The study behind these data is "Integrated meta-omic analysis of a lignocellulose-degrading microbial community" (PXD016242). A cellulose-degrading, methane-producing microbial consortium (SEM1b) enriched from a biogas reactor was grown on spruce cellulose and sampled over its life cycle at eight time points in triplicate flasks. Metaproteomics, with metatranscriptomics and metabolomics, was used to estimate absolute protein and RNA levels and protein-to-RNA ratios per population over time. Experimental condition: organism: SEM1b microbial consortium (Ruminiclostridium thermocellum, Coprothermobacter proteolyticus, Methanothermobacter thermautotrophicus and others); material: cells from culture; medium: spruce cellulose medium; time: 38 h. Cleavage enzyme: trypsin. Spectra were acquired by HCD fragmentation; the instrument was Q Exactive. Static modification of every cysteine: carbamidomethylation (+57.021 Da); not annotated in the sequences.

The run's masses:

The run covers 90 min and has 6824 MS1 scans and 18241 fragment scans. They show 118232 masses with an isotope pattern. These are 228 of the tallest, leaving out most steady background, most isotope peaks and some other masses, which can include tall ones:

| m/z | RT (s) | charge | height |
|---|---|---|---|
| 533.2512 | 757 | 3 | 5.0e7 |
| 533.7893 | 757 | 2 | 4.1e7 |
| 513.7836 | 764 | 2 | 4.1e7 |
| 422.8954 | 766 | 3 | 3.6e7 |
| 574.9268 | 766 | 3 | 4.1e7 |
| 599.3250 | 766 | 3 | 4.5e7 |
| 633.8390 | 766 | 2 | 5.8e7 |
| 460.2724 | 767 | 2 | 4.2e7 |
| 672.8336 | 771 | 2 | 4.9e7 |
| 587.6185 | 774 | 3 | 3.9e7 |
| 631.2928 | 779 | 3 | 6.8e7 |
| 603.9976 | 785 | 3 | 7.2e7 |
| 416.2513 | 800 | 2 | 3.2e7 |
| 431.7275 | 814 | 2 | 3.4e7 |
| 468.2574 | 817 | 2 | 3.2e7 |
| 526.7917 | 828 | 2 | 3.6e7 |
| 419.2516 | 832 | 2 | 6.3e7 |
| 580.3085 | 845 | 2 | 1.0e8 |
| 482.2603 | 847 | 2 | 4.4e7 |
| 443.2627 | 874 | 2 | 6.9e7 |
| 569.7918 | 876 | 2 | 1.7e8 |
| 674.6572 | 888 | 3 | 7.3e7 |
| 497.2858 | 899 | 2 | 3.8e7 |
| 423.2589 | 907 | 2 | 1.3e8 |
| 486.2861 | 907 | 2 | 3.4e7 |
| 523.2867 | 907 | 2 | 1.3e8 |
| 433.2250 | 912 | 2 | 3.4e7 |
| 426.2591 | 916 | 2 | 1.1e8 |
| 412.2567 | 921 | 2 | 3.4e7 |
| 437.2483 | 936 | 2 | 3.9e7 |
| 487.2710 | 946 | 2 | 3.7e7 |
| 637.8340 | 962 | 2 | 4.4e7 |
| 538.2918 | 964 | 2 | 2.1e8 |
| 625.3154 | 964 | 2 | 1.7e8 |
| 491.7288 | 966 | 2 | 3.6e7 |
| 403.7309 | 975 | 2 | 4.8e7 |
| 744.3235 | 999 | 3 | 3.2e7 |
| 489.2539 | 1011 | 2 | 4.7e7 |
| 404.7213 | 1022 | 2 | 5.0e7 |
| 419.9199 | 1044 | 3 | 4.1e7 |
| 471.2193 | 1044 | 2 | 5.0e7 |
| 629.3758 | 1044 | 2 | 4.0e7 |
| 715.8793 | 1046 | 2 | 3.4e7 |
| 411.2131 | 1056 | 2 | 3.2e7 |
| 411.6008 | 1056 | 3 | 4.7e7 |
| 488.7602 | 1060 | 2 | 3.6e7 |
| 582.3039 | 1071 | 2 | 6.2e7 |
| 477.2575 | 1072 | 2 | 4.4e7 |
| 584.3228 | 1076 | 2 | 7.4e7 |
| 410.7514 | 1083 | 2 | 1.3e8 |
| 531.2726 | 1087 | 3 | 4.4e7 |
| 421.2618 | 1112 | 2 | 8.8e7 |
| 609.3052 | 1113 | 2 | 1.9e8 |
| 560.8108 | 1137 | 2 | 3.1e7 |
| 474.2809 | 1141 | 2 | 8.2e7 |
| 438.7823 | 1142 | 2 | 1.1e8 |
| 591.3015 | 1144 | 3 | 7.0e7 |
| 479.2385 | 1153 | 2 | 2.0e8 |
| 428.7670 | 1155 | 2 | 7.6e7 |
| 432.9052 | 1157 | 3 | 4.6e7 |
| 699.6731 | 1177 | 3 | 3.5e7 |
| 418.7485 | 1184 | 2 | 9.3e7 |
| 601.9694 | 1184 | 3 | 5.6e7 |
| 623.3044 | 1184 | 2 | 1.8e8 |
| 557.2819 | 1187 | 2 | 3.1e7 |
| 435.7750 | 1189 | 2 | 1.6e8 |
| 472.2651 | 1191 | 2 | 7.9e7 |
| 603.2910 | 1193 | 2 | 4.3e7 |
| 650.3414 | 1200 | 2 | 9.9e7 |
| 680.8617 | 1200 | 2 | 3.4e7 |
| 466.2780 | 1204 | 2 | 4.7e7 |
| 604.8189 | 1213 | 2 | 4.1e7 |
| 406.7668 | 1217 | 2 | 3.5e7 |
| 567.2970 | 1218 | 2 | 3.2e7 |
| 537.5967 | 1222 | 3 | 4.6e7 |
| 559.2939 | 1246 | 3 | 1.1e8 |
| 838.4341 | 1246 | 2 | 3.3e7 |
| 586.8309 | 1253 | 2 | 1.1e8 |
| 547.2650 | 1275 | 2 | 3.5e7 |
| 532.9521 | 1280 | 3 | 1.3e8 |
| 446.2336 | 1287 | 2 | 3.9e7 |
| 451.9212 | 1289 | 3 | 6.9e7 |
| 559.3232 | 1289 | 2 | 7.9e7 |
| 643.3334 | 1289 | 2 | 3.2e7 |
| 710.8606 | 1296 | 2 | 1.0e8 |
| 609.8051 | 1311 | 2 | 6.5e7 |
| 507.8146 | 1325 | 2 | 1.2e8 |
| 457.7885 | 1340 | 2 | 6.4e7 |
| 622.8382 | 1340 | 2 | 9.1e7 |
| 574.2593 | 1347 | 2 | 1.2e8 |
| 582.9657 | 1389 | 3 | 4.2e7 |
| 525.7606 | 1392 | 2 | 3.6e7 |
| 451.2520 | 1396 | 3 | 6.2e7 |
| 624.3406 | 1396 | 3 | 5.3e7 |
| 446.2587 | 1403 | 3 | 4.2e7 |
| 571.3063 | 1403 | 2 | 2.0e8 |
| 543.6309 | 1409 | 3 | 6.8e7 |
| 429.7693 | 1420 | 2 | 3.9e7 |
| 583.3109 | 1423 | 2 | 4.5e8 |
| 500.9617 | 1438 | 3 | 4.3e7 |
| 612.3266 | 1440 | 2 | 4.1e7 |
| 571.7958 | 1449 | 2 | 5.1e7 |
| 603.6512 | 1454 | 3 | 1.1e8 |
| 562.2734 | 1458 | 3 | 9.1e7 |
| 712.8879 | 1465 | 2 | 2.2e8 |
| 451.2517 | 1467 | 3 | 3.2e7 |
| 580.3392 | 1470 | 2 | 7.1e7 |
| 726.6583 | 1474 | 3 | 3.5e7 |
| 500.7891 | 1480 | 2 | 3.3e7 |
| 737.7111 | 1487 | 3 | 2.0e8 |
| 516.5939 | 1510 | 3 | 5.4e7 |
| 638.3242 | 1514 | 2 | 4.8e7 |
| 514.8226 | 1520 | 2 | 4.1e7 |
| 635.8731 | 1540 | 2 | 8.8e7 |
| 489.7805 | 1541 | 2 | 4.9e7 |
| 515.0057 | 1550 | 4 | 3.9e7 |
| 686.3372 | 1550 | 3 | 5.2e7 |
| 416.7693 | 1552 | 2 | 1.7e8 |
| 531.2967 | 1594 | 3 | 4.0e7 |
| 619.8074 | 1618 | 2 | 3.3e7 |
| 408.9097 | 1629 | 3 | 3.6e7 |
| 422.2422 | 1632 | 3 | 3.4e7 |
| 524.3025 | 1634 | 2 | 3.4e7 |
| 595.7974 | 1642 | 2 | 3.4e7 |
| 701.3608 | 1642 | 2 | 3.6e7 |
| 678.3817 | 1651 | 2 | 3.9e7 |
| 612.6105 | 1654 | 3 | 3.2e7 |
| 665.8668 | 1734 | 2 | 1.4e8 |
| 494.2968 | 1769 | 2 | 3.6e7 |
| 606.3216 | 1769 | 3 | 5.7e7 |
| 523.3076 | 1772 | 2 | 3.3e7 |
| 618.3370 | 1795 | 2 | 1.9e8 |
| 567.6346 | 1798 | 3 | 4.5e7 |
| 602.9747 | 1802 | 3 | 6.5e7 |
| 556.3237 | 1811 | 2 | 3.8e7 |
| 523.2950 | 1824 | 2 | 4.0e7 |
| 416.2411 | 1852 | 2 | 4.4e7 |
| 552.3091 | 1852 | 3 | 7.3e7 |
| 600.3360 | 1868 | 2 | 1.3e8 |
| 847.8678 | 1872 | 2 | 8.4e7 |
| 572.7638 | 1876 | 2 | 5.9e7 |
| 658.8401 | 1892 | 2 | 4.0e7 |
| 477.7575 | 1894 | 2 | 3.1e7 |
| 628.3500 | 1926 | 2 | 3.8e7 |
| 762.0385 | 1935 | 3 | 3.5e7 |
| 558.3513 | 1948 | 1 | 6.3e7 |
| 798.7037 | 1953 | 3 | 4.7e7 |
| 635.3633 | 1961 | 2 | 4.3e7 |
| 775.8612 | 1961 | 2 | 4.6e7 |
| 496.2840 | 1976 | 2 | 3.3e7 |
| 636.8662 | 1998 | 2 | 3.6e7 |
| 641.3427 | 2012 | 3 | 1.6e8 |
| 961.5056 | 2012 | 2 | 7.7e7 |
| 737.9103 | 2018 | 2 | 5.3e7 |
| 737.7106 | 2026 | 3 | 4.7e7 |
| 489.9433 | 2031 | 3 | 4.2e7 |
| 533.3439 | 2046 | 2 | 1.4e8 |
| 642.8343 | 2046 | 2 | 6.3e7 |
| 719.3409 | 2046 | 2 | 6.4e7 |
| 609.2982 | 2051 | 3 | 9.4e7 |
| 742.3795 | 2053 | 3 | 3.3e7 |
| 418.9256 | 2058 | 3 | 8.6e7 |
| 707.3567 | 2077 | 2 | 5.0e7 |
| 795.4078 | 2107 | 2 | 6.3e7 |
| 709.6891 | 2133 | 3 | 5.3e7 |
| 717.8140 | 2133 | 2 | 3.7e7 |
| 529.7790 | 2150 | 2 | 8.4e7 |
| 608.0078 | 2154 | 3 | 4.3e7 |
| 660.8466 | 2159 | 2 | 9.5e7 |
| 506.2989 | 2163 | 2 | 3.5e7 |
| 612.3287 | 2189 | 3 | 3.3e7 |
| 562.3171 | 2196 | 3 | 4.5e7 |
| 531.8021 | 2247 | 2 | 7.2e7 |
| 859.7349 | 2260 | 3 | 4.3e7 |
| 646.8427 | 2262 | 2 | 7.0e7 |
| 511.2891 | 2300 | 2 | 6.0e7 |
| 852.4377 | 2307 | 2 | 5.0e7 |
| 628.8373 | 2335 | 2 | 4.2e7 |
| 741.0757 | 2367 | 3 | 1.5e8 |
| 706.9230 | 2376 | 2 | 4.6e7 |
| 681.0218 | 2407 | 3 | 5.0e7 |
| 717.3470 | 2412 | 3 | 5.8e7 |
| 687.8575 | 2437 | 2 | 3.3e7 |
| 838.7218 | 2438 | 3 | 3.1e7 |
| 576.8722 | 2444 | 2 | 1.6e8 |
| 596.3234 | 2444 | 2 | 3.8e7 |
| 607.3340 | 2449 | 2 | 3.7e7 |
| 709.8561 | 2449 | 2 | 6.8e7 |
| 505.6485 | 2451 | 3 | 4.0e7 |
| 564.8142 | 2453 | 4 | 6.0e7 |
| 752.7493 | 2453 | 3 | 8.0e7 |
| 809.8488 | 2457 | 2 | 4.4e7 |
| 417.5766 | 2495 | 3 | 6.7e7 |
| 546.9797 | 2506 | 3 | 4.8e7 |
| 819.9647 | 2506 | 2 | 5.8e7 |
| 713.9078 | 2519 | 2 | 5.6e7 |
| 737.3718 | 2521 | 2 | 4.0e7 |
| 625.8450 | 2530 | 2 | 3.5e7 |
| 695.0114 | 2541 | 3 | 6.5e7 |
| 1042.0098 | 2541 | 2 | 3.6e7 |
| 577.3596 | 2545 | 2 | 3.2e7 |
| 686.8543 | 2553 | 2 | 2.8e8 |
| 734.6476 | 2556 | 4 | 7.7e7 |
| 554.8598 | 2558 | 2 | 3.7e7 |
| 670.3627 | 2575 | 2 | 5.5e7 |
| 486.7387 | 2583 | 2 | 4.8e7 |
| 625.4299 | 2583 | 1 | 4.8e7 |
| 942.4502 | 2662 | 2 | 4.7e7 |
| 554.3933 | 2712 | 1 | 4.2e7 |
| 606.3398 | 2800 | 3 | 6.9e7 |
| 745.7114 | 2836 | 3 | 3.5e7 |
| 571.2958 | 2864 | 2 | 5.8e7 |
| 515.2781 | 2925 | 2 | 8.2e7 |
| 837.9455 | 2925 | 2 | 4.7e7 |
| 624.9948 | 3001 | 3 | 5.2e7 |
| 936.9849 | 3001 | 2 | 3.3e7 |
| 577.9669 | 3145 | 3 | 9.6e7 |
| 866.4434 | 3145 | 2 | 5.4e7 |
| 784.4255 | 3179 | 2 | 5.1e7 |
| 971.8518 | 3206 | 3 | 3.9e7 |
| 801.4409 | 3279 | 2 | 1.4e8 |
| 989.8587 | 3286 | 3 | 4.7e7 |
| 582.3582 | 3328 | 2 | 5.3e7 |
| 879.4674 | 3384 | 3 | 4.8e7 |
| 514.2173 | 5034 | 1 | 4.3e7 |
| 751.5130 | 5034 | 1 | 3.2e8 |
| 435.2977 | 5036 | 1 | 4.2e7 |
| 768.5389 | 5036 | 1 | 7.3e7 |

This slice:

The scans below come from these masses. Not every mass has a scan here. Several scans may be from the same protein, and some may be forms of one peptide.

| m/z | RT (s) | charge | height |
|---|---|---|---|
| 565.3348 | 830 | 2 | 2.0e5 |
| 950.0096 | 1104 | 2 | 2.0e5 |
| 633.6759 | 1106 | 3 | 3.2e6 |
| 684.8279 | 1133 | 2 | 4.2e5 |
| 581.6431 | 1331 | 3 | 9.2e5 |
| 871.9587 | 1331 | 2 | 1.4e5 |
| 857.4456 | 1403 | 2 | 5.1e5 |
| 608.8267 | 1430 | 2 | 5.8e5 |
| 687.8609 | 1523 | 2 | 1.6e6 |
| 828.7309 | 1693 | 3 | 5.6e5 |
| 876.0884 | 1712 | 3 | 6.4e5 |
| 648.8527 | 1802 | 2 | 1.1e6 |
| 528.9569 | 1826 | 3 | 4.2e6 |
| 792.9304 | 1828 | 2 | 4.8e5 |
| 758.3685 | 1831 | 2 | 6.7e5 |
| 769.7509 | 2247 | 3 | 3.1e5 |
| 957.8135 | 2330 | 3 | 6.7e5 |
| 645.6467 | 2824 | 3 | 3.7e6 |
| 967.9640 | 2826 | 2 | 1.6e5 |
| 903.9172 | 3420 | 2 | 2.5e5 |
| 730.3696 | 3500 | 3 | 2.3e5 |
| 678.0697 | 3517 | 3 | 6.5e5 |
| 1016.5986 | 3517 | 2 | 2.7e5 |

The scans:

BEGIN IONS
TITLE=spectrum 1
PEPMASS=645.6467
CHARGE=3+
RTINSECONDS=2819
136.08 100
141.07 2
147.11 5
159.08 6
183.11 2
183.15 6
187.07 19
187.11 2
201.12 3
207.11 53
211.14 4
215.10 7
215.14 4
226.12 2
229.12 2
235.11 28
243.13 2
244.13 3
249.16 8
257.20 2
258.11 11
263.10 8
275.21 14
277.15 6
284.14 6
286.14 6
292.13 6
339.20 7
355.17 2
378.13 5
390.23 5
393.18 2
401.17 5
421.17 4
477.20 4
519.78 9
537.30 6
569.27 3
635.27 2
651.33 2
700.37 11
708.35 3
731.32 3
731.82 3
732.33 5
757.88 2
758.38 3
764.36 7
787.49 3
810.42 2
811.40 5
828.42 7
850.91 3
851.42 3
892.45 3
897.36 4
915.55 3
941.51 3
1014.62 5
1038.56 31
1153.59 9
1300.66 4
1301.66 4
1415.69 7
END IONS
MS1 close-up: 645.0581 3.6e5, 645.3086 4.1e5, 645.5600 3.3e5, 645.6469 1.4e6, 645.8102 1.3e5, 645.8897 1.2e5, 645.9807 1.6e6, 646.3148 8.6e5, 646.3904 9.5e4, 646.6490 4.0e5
Best hit: YAGEVDFDPLQYFDKK
How sure: 99%
Peak assignments: y1 147.11, y2 275.21, y3 390.23, y4 537.30, y5 700.37, y6 828.42, y7 941.51, y8 1038.56, y8++ 519.78, y9 1153.59, y10 1300.66, y11 1415.69, y11++ 708.35, y12++ 757.88, y14++ 850.91, b2 235.11, b3 292.13, b4 421.17, b6 635.27, b8 897.36, y2-H2O 257.20, y3-NH3++ 187.11, y6-H2O 810.42, y6-NH3 811.40, a2 207.11, a4 393.18, int. GE-CO 159.08, int. PL-CO 183.15, int. GE 187.07, int. EV-CO 201.12, int. PL 211.14, int. VD 215.10, int. EV 229.12, int. DK 244.13, int. AGE 258.11, int. DF 263.10, int. GEV 286.14, int. PLQ 339.20, int. DFD 378.13, int. GEVD 401.17, int. VDFD 477.20, int. PLQYFD 764.36, imm. Y 136.08, y12++ M+1 758.38, y14++ M+1 851.42, y10 M+1 1301.66

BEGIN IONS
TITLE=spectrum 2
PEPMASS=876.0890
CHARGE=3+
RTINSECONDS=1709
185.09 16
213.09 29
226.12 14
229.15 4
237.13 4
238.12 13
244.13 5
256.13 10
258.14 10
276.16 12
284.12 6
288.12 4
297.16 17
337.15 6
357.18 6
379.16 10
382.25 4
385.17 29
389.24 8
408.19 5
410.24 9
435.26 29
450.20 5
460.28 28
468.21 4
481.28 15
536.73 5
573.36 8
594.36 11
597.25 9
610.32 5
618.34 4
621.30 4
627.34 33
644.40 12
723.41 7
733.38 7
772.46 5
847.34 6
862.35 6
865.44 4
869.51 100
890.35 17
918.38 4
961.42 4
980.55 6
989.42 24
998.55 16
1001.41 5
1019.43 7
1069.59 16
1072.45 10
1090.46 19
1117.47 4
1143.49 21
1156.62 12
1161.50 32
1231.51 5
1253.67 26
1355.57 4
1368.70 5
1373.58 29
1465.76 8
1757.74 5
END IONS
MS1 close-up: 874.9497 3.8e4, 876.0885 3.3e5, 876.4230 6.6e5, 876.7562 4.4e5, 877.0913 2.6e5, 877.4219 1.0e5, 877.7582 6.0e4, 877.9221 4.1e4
Best hit: AATCDAYHVTAPDPSAEPQAIAIEK
How sure: 99%
Peak assignments: y2 276.16, y3 389.24, y4 460.28, y5 573.36, y6 644.40, y7 772.46, y8 869.51, y8++ 435.26, y9 998.55, y10 1069.59, y11 1156.62, y12 1253.67, y12++ 627.34, y13 1368.70, y14 1465.76, y14++ 733.38, b3 244.13, b8 890.35, b9 989.42, b10 1090.46, b11 1161.50, b13 1373.58, b17 1757.74, y2-H2O 258.14, y9-H2O 980.55, y12-H2O++ 618.34, b3-H2O 226.12, b10-H2O 1072.45, b10-H2O++ 536.73, b11-H2O 1143.49, b13-H2O 1355.57, a8 862.35, a9 961.42, int. PS 185.09, int. PD 213.09, int. HV 237.13, int. PSA-H2O 238.12, int. PSA 256.13, int. APD 284.12, int. SAE 288.12, int. PQA 297.16, int. TAPD 385.17, int. PQAI 410.24, int. PDPSA 468.21, int. PQAIA 481.28, int. PQAIAI 594.36, int. PDPSAE 597.25

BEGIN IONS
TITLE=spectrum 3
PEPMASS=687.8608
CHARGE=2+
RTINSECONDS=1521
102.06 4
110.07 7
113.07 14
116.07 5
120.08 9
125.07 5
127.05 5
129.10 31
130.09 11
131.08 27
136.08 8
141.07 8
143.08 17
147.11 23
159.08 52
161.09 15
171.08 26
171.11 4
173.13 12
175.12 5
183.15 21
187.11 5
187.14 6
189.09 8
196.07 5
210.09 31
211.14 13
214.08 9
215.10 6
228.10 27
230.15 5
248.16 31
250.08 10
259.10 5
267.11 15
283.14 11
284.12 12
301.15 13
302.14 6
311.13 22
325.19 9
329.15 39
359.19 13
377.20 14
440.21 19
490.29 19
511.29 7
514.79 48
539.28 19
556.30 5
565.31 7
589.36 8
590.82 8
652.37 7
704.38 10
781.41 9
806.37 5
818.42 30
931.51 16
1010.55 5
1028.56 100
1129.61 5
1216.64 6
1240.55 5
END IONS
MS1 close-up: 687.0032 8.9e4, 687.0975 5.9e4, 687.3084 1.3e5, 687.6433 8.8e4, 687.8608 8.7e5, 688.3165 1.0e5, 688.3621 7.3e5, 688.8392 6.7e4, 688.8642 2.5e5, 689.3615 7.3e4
Best hit: GTSTPLNDVIETK
How sure: 99%
Peak assignments: y1 147.11, y2 248.16, y3 377.20, y4 490.29, y5 589.36, y6 704.38, y7 818.42, y8 931.51, y9 1028.56, y9++ 514.79, y10 1129.61, y10++ 565.31, y11 1216.64, b2 159.08, y1-H2O 129.10, y1-NH3 130.09, y2-H2O 230.15, y3-H2O 359.19, y9-H2O 1010.55, y10-H2O++ 556.30, b2-H2O 141.07, b3-H2O 228.10, b4-H2O 329.15, b6-H2O 539.28, a2 131.08, int. TS-CO 161.09, int. TS-H2O 171.08, int. PL-CO 183.15, int. DV-CO 187.11, int. TS 189.09, int. PL 211.14, int. DV 215.10, int. PLN 325.19, int. PLND 440.21, int. PLNDVI 652.37, imm. E 102.06

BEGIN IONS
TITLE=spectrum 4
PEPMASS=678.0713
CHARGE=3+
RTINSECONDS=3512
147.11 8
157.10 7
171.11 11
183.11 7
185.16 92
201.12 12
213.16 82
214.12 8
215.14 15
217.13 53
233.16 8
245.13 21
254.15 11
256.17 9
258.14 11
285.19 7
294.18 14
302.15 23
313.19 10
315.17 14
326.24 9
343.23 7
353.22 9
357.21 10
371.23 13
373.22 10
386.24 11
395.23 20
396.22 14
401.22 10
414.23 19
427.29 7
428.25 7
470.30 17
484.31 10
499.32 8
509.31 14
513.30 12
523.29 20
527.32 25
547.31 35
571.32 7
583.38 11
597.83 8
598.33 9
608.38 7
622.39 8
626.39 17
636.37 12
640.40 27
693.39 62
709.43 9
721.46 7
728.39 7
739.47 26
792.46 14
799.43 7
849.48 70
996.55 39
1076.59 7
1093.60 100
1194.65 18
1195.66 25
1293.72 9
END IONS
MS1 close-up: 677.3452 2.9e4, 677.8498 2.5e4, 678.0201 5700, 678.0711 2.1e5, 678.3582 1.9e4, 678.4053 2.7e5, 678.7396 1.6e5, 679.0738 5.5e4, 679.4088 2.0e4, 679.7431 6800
Best hit: IVITGVGVVTPFGVGLQTFK
How sure: 99%
Peak assignments: y1 147.11, y2 294.18, y3 395.23, y4 523.29, y5 636.37, y6 693.39, y7 792.46, y8 849.48, y9 996.55, y10 1093.60, y10++ 547.31, y11 1194.65, y11++ 597.83, y12 1293.72, b2 213.16, b3 326.24, b4 427.29, b5 484.31, b6 583.38, b7 640.40, b8 739.47, b7-H2O 622.39, b8-H2O 721.46, a2 185.16, int. GV 157.10, int. GL 171.11, int. VT-H2O 183.11, int. VT 201.12, int. GVG 214.12, int. IT 215.14, int. PF-CO 217.13, int. PF 245.13, int. VGV 256.17, int. TGV 258.14, int. PFG 302.15, int. GVGV 313.19, int. TGVG 315.17, int. GVVT 357.21, int. VITG 371.23, int. PFGV 401.22, int. PFGVGL 571.32, y11++ M+1 598.33, y11 M+1 1195.66

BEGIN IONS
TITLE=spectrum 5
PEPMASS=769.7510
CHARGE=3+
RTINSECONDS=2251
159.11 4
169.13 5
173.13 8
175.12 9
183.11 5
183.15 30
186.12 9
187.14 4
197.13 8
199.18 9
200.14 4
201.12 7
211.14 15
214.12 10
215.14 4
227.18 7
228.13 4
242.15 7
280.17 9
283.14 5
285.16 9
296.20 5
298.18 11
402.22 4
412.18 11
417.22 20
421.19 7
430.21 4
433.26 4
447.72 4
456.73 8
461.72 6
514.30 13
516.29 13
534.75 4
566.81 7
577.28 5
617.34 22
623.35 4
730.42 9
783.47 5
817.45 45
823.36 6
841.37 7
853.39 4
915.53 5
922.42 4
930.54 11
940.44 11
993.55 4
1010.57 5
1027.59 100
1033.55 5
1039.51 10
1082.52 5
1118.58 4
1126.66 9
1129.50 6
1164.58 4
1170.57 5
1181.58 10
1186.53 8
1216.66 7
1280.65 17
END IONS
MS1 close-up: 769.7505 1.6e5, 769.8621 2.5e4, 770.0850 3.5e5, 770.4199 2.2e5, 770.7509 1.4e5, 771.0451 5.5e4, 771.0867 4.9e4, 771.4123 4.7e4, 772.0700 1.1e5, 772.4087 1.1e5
Best hit: AGIPVVHM[+15.9949]CTVVPISLTVGANR
How sure: 99%
Peak assignments: y1 175.12, y4 417.22, y5 516.29, y6 617.34, y7 730.42, y8 817.45, y9 930.54, y10 1027.59, y10++ 514.30, y11 1126.66, y19++ 1033.55, b3 242.15, b10 1082.52, b11 1181.58, b12 1280.65, y10-NH3 1010.57, b8-H2O++ 402.22, b12-CH4SO 1216.66, int. PV-CO 169.13, int. TV-CO 173.13, int. TV-H2O 183.11, int. IP-CO 183.15, int. LT-CO 187.14, int. PV 197.13, int. TV 201.12, int. IP 211.14, int. LT 215.14, int. VGA 228.13, int. PIS-H2O 280.17, int. PVV 296.20, int. PIS 298.18, int. PVVH 433.26

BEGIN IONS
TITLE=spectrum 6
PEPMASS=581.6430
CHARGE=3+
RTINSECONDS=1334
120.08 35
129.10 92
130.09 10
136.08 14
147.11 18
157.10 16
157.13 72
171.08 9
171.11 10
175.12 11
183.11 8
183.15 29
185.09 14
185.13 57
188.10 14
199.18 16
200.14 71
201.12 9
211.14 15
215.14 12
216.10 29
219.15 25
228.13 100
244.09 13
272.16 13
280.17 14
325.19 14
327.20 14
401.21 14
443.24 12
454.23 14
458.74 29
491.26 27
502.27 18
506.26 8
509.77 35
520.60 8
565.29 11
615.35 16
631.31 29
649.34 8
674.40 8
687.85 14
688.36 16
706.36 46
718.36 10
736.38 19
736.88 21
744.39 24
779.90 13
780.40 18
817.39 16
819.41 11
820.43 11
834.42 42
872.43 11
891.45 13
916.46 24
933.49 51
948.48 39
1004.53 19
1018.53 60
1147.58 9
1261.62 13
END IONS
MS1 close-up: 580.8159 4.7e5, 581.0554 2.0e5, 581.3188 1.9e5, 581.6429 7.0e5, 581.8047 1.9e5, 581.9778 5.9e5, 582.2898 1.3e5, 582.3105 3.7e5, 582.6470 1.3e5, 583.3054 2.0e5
Best hit: ALSPLNEPTASRPFDK
How sure: 99%
Peak assignments: y1 147.11, y4 506.26, y7 820.43, y9 1018.53, y9++ 509.77, y10 1147.58, y11 1261.62, y11++ 631.31, y12++ 687.85, y13++ 736.38, y13+++ 491.26, y14++ 779.90, b2 185.13, b3 272.16, y1-H2O 129.10, y1-NH3 130.09, y10-H2O++ 565.29, a2 157.13, int. PLN 325.19, int. PLNE 454.23, imm. F 120.08, y12++ M+1 688.36, y13++ M+1 736.88, y14++ M+1 780.40

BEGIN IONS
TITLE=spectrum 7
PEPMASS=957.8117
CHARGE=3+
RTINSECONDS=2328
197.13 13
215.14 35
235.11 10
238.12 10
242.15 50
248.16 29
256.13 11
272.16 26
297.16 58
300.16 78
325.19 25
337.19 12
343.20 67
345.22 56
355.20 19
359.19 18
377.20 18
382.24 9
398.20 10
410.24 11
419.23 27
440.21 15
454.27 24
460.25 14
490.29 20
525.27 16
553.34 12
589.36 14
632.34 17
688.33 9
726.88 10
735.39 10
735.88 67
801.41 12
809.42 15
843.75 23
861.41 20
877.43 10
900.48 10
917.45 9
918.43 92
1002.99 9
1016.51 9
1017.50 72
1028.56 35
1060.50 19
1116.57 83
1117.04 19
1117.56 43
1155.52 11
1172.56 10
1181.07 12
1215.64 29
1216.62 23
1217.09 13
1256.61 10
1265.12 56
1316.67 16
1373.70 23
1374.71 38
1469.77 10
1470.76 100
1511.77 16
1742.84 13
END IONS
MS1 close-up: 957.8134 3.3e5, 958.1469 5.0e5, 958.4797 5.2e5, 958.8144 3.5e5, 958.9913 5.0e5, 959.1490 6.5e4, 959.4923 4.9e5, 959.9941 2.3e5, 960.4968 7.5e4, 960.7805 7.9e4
Against scan 3, the neutral mass is about 1496.71 Da heavier. Recurring here: scan 3's y2, y3, y4, y5 and y9.
Best hit: AGITPAQIDYVCAHGTSTPLNDVIETK
How sure: 99%
Peak assignments: y2 248.16, y3 377.20, y4 490.29, y5 589.36, y9 1028.56, y13 1374.71, y14 1511.77, y18++ 1002.99, y19++ 1060.50, y20++ 1117.04, y21++ 1181.07, y23++ 1265.12, y24+++ 877.43, b3 242.15, b4 343.20, y3-H2O 359.19, y21-NH3++ 1172.56, y23-NH3++ 1256.61, b4-H2O 325.19, int. GIT 272.16, int. PAQ 297.16, int. TPAQ 398.20, int. PAQI 410.24, int. PLND 440.21, int. PAQID 525.27, int. PAQIDY 688.33, y20++ M+1 1117.56

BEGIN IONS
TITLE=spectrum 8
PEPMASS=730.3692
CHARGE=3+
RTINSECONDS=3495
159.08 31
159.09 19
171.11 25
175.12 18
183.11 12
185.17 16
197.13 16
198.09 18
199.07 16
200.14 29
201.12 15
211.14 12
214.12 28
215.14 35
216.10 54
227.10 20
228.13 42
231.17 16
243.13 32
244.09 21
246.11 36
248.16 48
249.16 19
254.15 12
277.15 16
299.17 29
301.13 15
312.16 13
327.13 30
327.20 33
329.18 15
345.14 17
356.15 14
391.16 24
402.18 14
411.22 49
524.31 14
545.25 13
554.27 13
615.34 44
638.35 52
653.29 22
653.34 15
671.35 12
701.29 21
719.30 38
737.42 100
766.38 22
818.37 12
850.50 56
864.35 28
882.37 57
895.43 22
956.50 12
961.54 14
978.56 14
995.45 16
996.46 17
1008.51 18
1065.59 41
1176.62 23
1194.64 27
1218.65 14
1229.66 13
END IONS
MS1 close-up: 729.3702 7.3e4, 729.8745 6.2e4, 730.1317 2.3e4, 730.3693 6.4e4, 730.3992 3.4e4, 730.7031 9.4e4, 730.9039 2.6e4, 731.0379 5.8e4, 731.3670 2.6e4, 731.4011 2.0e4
Best hit: ASGM[+15.9949]GGLEYLESQIVNLYTK
How sure: 99%
Peak assignments: y2 248.16, y3 411.22, y4 524.31, y5 638.35, y6 737.42, y7 850.50, y8 978.56, y9 1065.59, y10 1194.64, b2 159.08, b3 216.10, b8 719.30, b9 882.37, b10 995.45, y8-NH3 961.54, y10-H2O 1176.62, b3-H2O 198.09, b8-H2O 701.29, b9-CH4SO 818.37, b9-H2O 864.35, int. GL 171.11, int. NL-CO 200.14, int. VN 214.12, int. LE-CO 215.14, int. NL 228.13, int. LE 243.13, int. YL-CO 249.16, int. YL 277.15, int. ESQ-H2O 327.13, int. IVN 327.20, int. SQI 329.18, int. ESQ 345.14, b10 M+1 996.46

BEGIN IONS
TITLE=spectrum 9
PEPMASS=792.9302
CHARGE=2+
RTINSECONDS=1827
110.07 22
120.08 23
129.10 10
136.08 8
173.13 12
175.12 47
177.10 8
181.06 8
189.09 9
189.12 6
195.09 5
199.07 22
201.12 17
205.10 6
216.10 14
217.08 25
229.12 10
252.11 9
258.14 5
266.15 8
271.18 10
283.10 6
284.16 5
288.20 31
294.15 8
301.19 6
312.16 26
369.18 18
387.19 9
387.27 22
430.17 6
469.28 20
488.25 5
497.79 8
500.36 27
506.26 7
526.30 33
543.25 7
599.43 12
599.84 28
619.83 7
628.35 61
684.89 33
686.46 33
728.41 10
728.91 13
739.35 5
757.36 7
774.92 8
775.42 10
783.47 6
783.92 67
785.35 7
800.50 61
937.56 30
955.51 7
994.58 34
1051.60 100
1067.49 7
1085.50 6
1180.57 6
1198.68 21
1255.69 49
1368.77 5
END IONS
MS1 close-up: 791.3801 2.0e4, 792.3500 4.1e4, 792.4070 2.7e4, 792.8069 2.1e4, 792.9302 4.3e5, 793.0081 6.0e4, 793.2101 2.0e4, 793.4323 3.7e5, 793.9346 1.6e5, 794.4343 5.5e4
Best hit: ESLGFGGHNSVLVLR
How sure: 99%
Peak assignments: y1 175.12, y2 288.20, y3 387.27, y4 500.36, y5 599.43, y6 686.46, y7 800.50, y8 937.56, y8++ 469.28, y9 994.58, y9++ 497.79, y10 1051.60, y10++ 526.30, y11++ 599.84, y12 1255.69, y12++ 628.35, y13 1368.77, y13++ 684.89, y14++ 728.41, b2 217.08, b4 387.19, b8 785.35, b11 1085.50, b11++ 543.25, y2-NH3 271.18, y7-NH3 783.47, y12-NH3++ 619.83, b2-H2O 199.07, b3-H2O 312.16, b4-H2O 369.18, b11-H2O 1067.49, b12-H2O 1180.57, a2 189.09, a8 757.36, prec-H2O++ 783.92, int. SL-CO 173.13, int. GF-CO 177.10, int. GH 195.09, int. SL 201.12, int. GF 205.10, int. HN 252.11, int. SLG 258.14, imm. H 110.07, imm. F 120.08, y14++ M+1 728.91

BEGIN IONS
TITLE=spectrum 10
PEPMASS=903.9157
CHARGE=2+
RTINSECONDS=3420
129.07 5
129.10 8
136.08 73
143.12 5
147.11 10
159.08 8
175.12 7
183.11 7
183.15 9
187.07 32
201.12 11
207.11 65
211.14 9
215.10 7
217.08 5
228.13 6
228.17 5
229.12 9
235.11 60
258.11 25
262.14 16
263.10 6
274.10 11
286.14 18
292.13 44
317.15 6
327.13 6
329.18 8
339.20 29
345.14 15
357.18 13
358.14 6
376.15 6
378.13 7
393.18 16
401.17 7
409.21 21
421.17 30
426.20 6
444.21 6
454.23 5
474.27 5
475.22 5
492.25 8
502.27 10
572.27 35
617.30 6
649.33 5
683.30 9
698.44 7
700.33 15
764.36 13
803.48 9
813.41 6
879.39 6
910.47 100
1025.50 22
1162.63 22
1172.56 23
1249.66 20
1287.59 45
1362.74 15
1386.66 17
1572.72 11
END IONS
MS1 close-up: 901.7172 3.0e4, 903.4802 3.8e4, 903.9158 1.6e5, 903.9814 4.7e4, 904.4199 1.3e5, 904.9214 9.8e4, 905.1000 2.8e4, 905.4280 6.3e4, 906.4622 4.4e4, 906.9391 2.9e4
Compared with scan 1, the neutral mass is about 128.10 Da lighter. Recurring here: scan 1's b2, b3, b4 and y1. Shifted by that mass: that scan's y3 to 262.14 (y2 here), y4 to 409.21 (y3 here), y5 to 572.27 (y4 here), y6 to 700.33 (y5 here), y7 to 813.41 (y6 here).
Best hit: YAGEVDFDPLQYFDK
How sure: 99%
Peak assignments: y1 147.11, y2 262.14, y3 409.21, y4 572.27, y5 700.33, y6 813.41, y7 910.47, y8 1025.50, y9 1172.56, y10 1287.59, y11 1386.66, y13 1572.72, b2 235.11, b3 292.13, b4 421.17, y1-H2O 129.10, y5-NH3 683.30, a2 207.11, a4 393.18, int. AG 129.07, int. GE-CO 159.08, int. PL-CO 183.15, int. GE 187.07, int. EV-CO 201.12, int. PL 211.14, int. VD 215.10, int. EV 229.12, int. AGE 258.11, int. DF 263.10, int. GEV 286.14, int. PLQ 339.20, int. AGEV 357.18, int. DFD 378.13, int. GEVD 401.17, int. DPLQ 454.23, int. PLQY 502.27, int. PLQYF 649.33, int. PLQYFD 764.36, imm. Y 136.08

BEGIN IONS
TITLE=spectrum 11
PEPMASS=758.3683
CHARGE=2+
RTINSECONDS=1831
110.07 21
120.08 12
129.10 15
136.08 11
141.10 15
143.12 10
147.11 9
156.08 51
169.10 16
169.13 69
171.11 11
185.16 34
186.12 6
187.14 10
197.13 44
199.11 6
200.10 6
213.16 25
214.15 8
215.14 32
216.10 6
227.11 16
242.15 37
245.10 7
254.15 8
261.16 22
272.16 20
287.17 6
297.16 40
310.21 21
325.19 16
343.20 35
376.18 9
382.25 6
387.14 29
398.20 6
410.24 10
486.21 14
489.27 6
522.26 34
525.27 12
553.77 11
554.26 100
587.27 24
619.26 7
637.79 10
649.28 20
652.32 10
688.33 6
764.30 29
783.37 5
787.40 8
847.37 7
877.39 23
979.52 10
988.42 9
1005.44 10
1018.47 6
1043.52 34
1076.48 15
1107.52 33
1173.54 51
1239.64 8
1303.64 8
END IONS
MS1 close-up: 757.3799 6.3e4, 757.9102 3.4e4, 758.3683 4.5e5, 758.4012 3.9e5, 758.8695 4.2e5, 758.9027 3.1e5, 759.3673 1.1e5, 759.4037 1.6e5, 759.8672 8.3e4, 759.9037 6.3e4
Against scan 7, the neutral mass is about 1355.69 Da lighter. Recurring here: scan 7's b3 and b4. Moved by the same mass, divided by the ion's charge: that scan's y14 to 156.08 (y1 here), y23++ to 587.27 (y10++ here).
Best hit: AGITPAQIDYVCAH
How sure: 99%
Peak assignments: y1 156.08, y2 227.11, y3 387.14, y4 486.21, y5 649.28, y6 764.30, y7 877.39, y8 1005.44, y9 1076.48, y10 1173.54, y10++ 587.27, y11++ 637.79, b3 242.15, b4 343.20, y8-NH3 988.42, b4-H2O 325.19, a3 214.15, int. GIT-H2O 254.15, int. GIT 272.16, int. PAQ 297.16, int. TPAQ 398.20, int. PAQI 410.24, int. PAQID 525.27, int. PAQIDY 688.33, imm. H 110.07, imm. Y 136.08

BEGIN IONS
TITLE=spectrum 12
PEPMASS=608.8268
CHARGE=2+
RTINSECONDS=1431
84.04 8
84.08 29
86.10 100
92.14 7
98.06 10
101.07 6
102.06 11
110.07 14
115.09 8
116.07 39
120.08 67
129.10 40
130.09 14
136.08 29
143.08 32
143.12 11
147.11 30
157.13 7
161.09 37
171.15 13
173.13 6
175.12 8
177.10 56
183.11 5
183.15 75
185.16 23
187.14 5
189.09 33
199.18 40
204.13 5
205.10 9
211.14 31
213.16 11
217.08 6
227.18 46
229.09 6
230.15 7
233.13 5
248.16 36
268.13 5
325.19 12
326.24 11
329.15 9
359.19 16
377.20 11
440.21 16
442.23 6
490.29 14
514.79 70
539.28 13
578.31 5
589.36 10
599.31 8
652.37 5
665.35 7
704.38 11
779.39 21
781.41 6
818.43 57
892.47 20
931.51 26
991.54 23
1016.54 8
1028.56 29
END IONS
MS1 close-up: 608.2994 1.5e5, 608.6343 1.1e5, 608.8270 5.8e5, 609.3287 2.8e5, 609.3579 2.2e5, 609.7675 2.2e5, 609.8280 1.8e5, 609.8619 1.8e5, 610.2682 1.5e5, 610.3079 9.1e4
Against scan 3, this peptide measures about 158.07 Da lighter. The peaks in common include that scan's y3, y4, y5, y6, y7, y8, y9 and y9++.
Best hit: STPLNDVIETK
How sure: 99%
Peak assignments: y1 147.11, y2 248.16, y3 377.20, y4 490.29, y5 589.36, y6 704.38, y7 818.43, y8 931.51, y9 1028.56, y9++ 514.79, b2 189.09, y1-H2O 129.10, y1-NH3 130.09, y2-H2O 230.15, y3-H2O 359.19, b3-H2O 268.13, a2 161.09, int. PLN 325.19, int. NDV 329.15, int. PLND 440.21, int. LNDV 442.23, int. PLNDV 539.28, int. PLNDVI 652.37, imm. E-H2O 84.04, imm. K-NH3 84.08, imm. L/I 86.10, imm. E 102.06

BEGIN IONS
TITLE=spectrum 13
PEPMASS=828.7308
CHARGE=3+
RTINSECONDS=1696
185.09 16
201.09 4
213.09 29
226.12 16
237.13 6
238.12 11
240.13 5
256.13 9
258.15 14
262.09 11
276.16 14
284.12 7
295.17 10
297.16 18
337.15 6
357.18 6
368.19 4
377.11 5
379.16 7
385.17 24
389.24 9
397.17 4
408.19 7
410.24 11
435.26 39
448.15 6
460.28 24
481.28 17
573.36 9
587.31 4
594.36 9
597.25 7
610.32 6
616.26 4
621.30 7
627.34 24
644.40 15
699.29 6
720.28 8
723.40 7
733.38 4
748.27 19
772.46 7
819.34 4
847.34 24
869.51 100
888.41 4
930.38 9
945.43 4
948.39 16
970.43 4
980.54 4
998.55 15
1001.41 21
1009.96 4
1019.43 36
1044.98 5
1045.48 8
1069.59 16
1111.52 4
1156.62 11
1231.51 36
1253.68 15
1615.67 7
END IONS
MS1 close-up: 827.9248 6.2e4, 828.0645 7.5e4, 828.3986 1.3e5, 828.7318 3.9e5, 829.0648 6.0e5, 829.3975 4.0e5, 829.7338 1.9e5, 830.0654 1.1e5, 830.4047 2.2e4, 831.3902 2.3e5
Against scan 2, this peptide measures about 142.07 Da lighter. Shared peaks include that scan's y8, y8++, y9, y10, y11, y12, y12++ and y14++. Moved by the same mass: scan 2's b8 to 748.27 (b6 here), b9 to 847.34 (b7 here), b10 to 948.39 (b8 here), b11 to 1019.43 (b9 here), b13 to 1231.51 (b11 here).
Best hit: TCDAYHVTAPDPSAEPQAIAIEK
How sure: 99%
Peak assignments: y2 276.16, y3 389.24, y4 460.28, y5 573.36, y6 644.40, y7 772.46, y8 869.51, y8++ 435.26, y9 998.55, y10 1069.59, y11 1156.62, y12 1253.68, y12++ 627.34, y14++ 733.38, b2 262.09, b3 377.11, b4 448.15, b6 748.27, b7 847.34, b8 948.39, b9 1019.43, b11 1231.51, b11++ 616.26, b15 1615.67, y2-H2O 258.15, y9-H2O 980.54, b8-H2O 930.38, b9-H2O 1001.41, b13-H2O++ 699.29, a6 720.28, a7 819.34, int. PS 185.09, int. AE 201.09, int. PD 213.09, int. PQ 226.12, int. HV 237.13, int. PSA-H2O 238.12, int. PSA 256.13, int. APD 284.12, int. PQA 297.16, int. TAPD 385.17, int. PDPS 397.17, int. PQAI 410.24, int. PQAIA 481.28, int. PQAIAI 594.36, int. PDPSAE 597.25

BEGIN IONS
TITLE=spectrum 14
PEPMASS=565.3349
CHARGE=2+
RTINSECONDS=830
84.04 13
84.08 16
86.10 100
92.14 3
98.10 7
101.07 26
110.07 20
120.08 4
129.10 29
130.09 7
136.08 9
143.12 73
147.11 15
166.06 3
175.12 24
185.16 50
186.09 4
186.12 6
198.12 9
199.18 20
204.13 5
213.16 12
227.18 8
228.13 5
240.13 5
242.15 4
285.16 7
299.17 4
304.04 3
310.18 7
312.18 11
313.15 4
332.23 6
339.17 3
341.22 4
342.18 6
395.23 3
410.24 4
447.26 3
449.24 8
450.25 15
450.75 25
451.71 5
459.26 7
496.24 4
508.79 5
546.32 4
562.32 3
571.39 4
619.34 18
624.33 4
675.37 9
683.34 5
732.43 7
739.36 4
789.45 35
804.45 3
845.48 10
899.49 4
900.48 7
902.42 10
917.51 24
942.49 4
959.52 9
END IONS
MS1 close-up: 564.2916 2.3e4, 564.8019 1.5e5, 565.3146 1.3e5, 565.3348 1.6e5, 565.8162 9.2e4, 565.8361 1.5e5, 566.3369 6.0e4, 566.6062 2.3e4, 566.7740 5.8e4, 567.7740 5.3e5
Best hit: LVQGLGLHHR
How sure: 99%
Peak assignments: y1 175.12, y2 312.18, y3 449.24, y4 562.32, y5 619.34, y5++ 310.18, y6 732.43, y7 789.45, y7++ 395.23, y8 917.51, y8++ 459.26, y9++ 508.79, b2 213.16, b3 341.22, y8-NH3 900.48, y8-NH3++ 450.75, a2 185.16, int. QG 186.09, int. VQ 228.13, int. VQG 285.16, int. QGL 299.17, imm. Q-NH3 84.04, imm. L/I 86.10, imm. Q 101.07, imm. H 110.07
Another precursor seems to contribute: ILYDKGEYK (2+), giving y1 147.11, b2 227.18, y4 496.24, y5 624.33, y6 739.36, y7 902.42

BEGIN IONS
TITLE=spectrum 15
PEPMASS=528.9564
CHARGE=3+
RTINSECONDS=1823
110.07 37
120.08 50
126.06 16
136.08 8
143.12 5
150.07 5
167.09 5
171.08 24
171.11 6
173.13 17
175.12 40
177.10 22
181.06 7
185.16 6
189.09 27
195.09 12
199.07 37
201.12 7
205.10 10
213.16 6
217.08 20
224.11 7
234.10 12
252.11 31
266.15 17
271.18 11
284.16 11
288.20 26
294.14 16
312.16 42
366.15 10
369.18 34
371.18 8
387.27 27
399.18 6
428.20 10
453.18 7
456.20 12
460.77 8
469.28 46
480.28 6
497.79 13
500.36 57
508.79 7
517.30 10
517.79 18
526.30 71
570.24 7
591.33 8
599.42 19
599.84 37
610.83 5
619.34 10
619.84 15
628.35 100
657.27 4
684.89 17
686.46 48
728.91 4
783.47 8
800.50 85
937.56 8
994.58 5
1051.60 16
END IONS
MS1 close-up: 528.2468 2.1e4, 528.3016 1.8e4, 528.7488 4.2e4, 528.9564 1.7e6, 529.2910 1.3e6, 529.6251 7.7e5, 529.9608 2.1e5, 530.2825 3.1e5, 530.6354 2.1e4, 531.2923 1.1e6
The same neutral mass as scan 9, at another charge and at about the same time. Shared peaks include scan 9's y8++, y9, y9++, y10, y10++, y11++, y12++ and y13++.
Best hit: ESLGFGGHNSVLVLR
How sure: 99%
Peak assignments: y1 175.12, y2 288.20, y3 387.27, y4 500.36, y5 599.42, y6 686.46, y7 800.50, y8 937.56, y8++ 469.28, y9 994.58, y9++ 497.79, y10 1051.60, y10++ 526.30, y11++ 599.84, y12++ 628.35, y13++ 684.89, b2 217.08, y2-NH3 271.18, y7-NH3 783.47, y8-NH3++ 460.77, y10-H2O++ 517.30, y10-NH3++ 517.79, y11-NH3++ 591.33, y12-H2O++ 619.34, y12-NH3++ 619.84, b2-H2O 199.07, b3-H2O 312.16, b4-H2O 369.18, a2 189.09, int. LG-CO 143.12, int. GH-CO 167.09, int. LG 171.11, int. SL-CO 173.13, int. GF-CO 177.10, int. VL-CO 185.16, int. GH 195.09, int. SL 201.12, int. GF 205.10, int. VL 213.16, int. HN-CO 224.11, int. HN 252.11, int. GGHN 366.15, int. FGGH 399.18, imm. H 110.07, imm. F 120.08

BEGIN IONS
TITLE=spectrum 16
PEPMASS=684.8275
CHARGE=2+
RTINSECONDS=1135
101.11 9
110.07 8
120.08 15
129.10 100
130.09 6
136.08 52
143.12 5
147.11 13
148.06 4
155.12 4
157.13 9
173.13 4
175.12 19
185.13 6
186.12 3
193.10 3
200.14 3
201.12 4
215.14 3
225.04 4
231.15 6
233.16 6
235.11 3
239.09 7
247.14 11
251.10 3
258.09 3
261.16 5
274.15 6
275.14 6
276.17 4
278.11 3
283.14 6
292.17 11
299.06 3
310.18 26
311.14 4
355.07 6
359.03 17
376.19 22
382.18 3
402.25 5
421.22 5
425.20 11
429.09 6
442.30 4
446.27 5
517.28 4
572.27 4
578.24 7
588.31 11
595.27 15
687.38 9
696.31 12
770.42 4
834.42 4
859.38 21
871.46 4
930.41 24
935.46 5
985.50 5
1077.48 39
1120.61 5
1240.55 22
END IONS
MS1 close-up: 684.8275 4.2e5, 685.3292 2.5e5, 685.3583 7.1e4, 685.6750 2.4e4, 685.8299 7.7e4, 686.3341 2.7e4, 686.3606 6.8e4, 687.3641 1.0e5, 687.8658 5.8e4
Best hit: KYFAYTPCYR
How sure: 99%
Peak assignments: y1 175.12, y4 595.27, y5 696.31, y6 859.38, y7 930.41, y8 1077.48, y9 1240.55, b2 292.17, y4-NH3 578.24, b2-H2O 274.15, b2-NH3 275.14, b3-H2O 421.22, a1 101.11, int. YFA 382.18, imm. F 120.08, imm. Y 136.08

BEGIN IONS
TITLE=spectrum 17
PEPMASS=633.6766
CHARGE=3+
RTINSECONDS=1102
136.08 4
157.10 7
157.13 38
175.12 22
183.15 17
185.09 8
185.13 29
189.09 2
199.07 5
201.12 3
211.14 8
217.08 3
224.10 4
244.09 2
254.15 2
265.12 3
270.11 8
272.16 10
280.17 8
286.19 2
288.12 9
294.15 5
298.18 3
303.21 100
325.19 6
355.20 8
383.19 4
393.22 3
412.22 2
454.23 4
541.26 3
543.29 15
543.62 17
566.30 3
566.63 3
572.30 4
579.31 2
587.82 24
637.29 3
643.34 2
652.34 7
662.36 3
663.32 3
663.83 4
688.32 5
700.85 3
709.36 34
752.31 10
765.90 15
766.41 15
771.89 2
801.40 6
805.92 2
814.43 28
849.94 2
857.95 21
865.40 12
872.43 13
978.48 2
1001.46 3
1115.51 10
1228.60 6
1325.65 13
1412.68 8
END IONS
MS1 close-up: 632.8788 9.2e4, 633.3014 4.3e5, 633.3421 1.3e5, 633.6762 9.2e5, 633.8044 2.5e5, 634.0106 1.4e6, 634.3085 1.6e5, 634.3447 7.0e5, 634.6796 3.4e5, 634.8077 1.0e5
Compared with scan 6, the neutral mass is about 156.10 Da heavier. Recurring here: scan 6's b2 and b3. Shifted by that mass, divided by the ion's charge: scan 6's y1 to 303.21 (y2 here), y4 to 662.36 (y5 here), y9++ to 587.82 (y10++ here), y11++ to 709.36 (y12++ here), y12++ to 765.90 (y13++ here).
Best hit: ALSPLNEPTASRPFDKR
How sure: 99%
Peak assignments: y1 175.12, y2 303.21, y5 662.36, y10++ 587.82, y11++ 652.34, y12++ 709.36, y13++ 765.90, y14++ 814.43, y14+++ 543.29, y15++ 857.95, y15+++ 572.30, b2 185.13, b3 272.16, y2-NH3 286.19, y11-H2O++ 643.34, y12-NH3++ 700.85, y14-NH3++ 805.92, b3-H2O 254.15, b6-NH3 579.31, a2 157.13, int. SP-CO 157.10, int. PL-CO 183.15, int. SP 185.09, int. LS 201.12, int. PL 211.14, int. NE 244.09, int. LSP-H2O 280.17, int. LSP 298.18, int. PLN 325.19, int. SPLN 412.22, int. PLNE 454.23, y14+++ M+1 543.62, y13++ M+1 766.41

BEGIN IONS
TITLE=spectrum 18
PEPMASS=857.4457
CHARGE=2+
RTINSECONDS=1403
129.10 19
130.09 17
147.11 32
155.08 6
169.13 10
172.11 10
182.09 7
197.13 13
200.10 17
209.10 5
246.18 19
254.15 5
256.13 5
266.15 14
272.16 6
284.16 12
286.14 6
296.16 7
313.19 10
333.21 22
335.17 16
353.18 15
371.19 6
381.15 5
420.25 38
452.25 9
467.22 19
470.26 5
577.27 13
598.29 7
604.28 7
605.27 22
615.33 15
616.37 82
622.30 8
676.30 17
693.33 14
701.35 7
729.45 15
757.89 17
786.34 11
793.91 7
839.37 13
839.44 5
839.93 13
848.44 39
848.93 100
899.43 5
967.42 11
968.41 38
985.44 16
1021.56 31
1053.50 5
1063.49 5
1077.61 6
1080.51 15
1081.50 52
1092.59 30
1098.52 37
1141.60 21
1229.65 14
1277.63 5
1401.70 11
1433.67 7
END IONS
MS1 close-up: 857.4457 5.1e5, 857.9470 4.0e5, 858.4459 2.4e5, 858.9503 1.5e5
Best hit: QALGDHAYEIPVSSVK
How sure: 99%
Peak assignments: y1 147.11, y2 246.18, y3 333.21, y4 420.25, y6 616.37, y7 729.45, y9 1021.56, y10 1092.59, y11 1229.65, y11++ 615.33, y13 1401.70, y13++ 701.35, y14++ 757.89, b2 200.10, b3 313.19, b6 622.30, b7 693.33, b9 985.44, b10 1098.52, b11++ 598.29, y1-H2O 129.10, y1-NH3 130.09, b2-H2O 182.09, b3-NH3 296.16, b4-NH3 353.18, b5-H2O 467.22, b6-H2O 604.28, b6-NH3 605.27, b7-NH3 676.30, b8-NH3 839.37, b9-H2O 967.42, b9-NH3 968.41, b10-H2O 1080.51, b10-NH3 1081.50, b12-NH3 1277.63, a2 172.11, prec-H2O++ 848.44, prec-NH3++ 848.93, int. PV-CO 169.13, int. PV 197.13, int. HA 209.10, int. PVS-H2O 266.15, int. PVS 284.16, int. LGD 286.14, int. PVSS 371.19, int. GDHA 381.15, int. PVSSV 470.26

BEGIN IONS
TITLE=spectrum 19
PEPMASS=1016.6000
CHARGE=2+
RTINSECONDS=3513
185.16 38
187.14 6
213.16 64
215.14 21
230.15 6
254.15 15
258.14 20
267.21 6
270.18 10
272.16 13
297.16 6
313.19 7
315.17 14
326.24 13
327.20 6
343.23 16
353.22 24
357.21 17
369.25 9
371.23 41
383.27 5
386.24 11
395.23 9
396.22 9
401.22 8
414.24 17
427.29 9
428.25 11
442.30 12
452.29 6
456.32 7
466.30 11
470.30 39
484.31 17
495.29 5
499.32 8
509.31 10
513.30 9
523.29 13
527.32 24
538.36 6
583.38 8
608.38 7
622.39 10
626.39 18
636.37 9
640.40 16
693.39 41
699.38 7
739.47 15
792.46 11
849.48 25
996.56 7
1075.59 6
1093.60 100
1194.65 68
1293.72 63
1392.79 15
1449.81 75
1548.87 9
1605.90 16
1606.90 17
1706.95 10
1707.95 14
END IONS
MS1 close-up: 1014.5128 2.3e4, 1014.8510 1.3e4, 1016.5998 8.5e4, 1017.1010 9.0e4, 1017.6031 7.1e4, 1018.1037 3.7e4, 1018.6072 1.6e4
Same neutral mass as scan 4, in a different charge state and at about the same time. Shared peaks include that scan's y5, y6, y7, y8, y9, y10, y11 and y12.
Best hit: IVITGVGVVTPFGVGLQTFK
How sure: 99%
Peak assignments: y3 395.23, y4 523.29, y5 636.37, y6 693.39, y7 792.46, y8 849.48, y9 996.56, y10 1093.60, y11 1194.65, y12 1293.72, y13 1392.79, y14 1449.81, y15 1548.87, y16 1605.90, y17 1706.95, b2 213.16, b3 326.24, b4 427.29, b5 484.31, b6 583.38, b7 640.40, b8 739.47, y10-H2O 1075.59, b5-H2O 466.30, b7-H2O 622.39, a2 185.16, a5 456.32, int. IT-CO 187.14, int. IT 215.14, int. ITG-H2O 254.15, int. TGV 258.14, int. VGL 270.18, int. ITG 272.16, int. GVGV 313.19, int. TGVG 315.17, int. GVGL 327.20, int. GVVT 357.21, int. VITG 371.23, int. PFGV 401.22, y16 M+1 1606.90, y17 M+1 1707.95

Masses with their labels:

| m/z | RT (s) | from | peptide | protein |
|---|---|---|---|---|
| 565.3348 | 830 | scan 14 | LVQGLGLHHR | serS2 |
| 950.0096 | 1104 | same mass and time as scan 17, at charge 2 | ALSPLNEPTASRPFDKR | fabF |
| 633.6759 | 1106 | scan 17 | ALSPLNEPTASRPFDKR | fabF |
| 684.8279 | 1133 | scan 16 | KYFAYTPCYR | serS2 |
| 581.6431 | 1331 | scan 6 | ALSPLNEPTASRPFDK | fabF |
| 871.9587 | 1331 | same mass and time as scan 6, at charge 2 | ALSPLNEPTASRPFDK | fabF |
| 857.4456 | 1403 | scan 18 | QALGDHAYEIPVSSVK | fabF |
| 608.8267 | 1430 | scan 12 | STPLNDVIETK | fabF |
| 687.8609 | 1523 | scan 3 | GTSTPLNDVIETK | fabF |
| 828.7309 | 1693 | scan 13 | TCDAYHVTAPDPSAEPQAIAIEK | fabF |
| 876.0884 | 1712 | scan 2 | AATCDAYHVTAPDPSAEPQAIAIEK | fabF |
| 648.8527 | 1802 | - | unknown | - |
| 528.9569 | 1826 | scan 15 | ESLGFGGHNSVLVLR | fabF |
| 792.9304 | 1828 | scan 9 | ESLGFGGHNSVLVLR | fabF |
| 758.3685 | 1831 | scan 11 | AGITPAQIDYVCAH | fabF |
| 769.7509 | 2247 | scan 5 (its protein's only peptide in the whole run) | AGIPVVHM[+15.9949]CTVVPISLTVGANR | Selenoprotein B, glycine/betaine/sarcosine/D-proline reductase family (A0A1H2ZZK4) (rests on one peptide) |
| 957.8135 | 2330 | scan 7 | AGITPAQIDYVCAHGTSTPLNDVIETK | fabF |
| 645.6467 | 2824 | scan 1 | YAGEVDFDPLQYFDKK | fabF |
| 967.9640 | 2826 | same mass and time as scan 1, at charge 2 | YAGEVDFDPLQYFDKK | fabF |
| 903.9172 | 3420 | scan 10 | YAGEVDFDPLQYFDK | fabF |
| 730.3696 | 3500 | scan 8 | ASGM[+15.9949]GGLEYLESQIVNLYTK | fabF |
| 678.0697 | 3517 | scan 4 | IVITGVGVVTPFGVGLQTFK | fabF |
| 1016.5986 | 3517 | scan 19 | IVITGVGVVTPFGVGLQTFK | fabF |

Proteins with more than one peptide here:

- Scans 1, 2, 3, 4, 6, 7, 8, 9, 10, 11, 12, 13, 15, 17, 18 and 19: 14 peptides of 3-oxoacyl-[acyl-carrier-protein] synthase 2 (fabF, B5Y774, Coprothermobacter proteolyticus). These scans cover residues 4-23, 46-61, 99-118, 202-218, 254-278, 283-309, 313-328 and 388-402 of its 406 residues.
- Scans 14 and 16: 2 peptides of Serine--tRNA ligase (serS2, L7VKN3, Thermoclostridium stercorarium). These scans cover residues 255-264 and 311-320 of its 431 residues.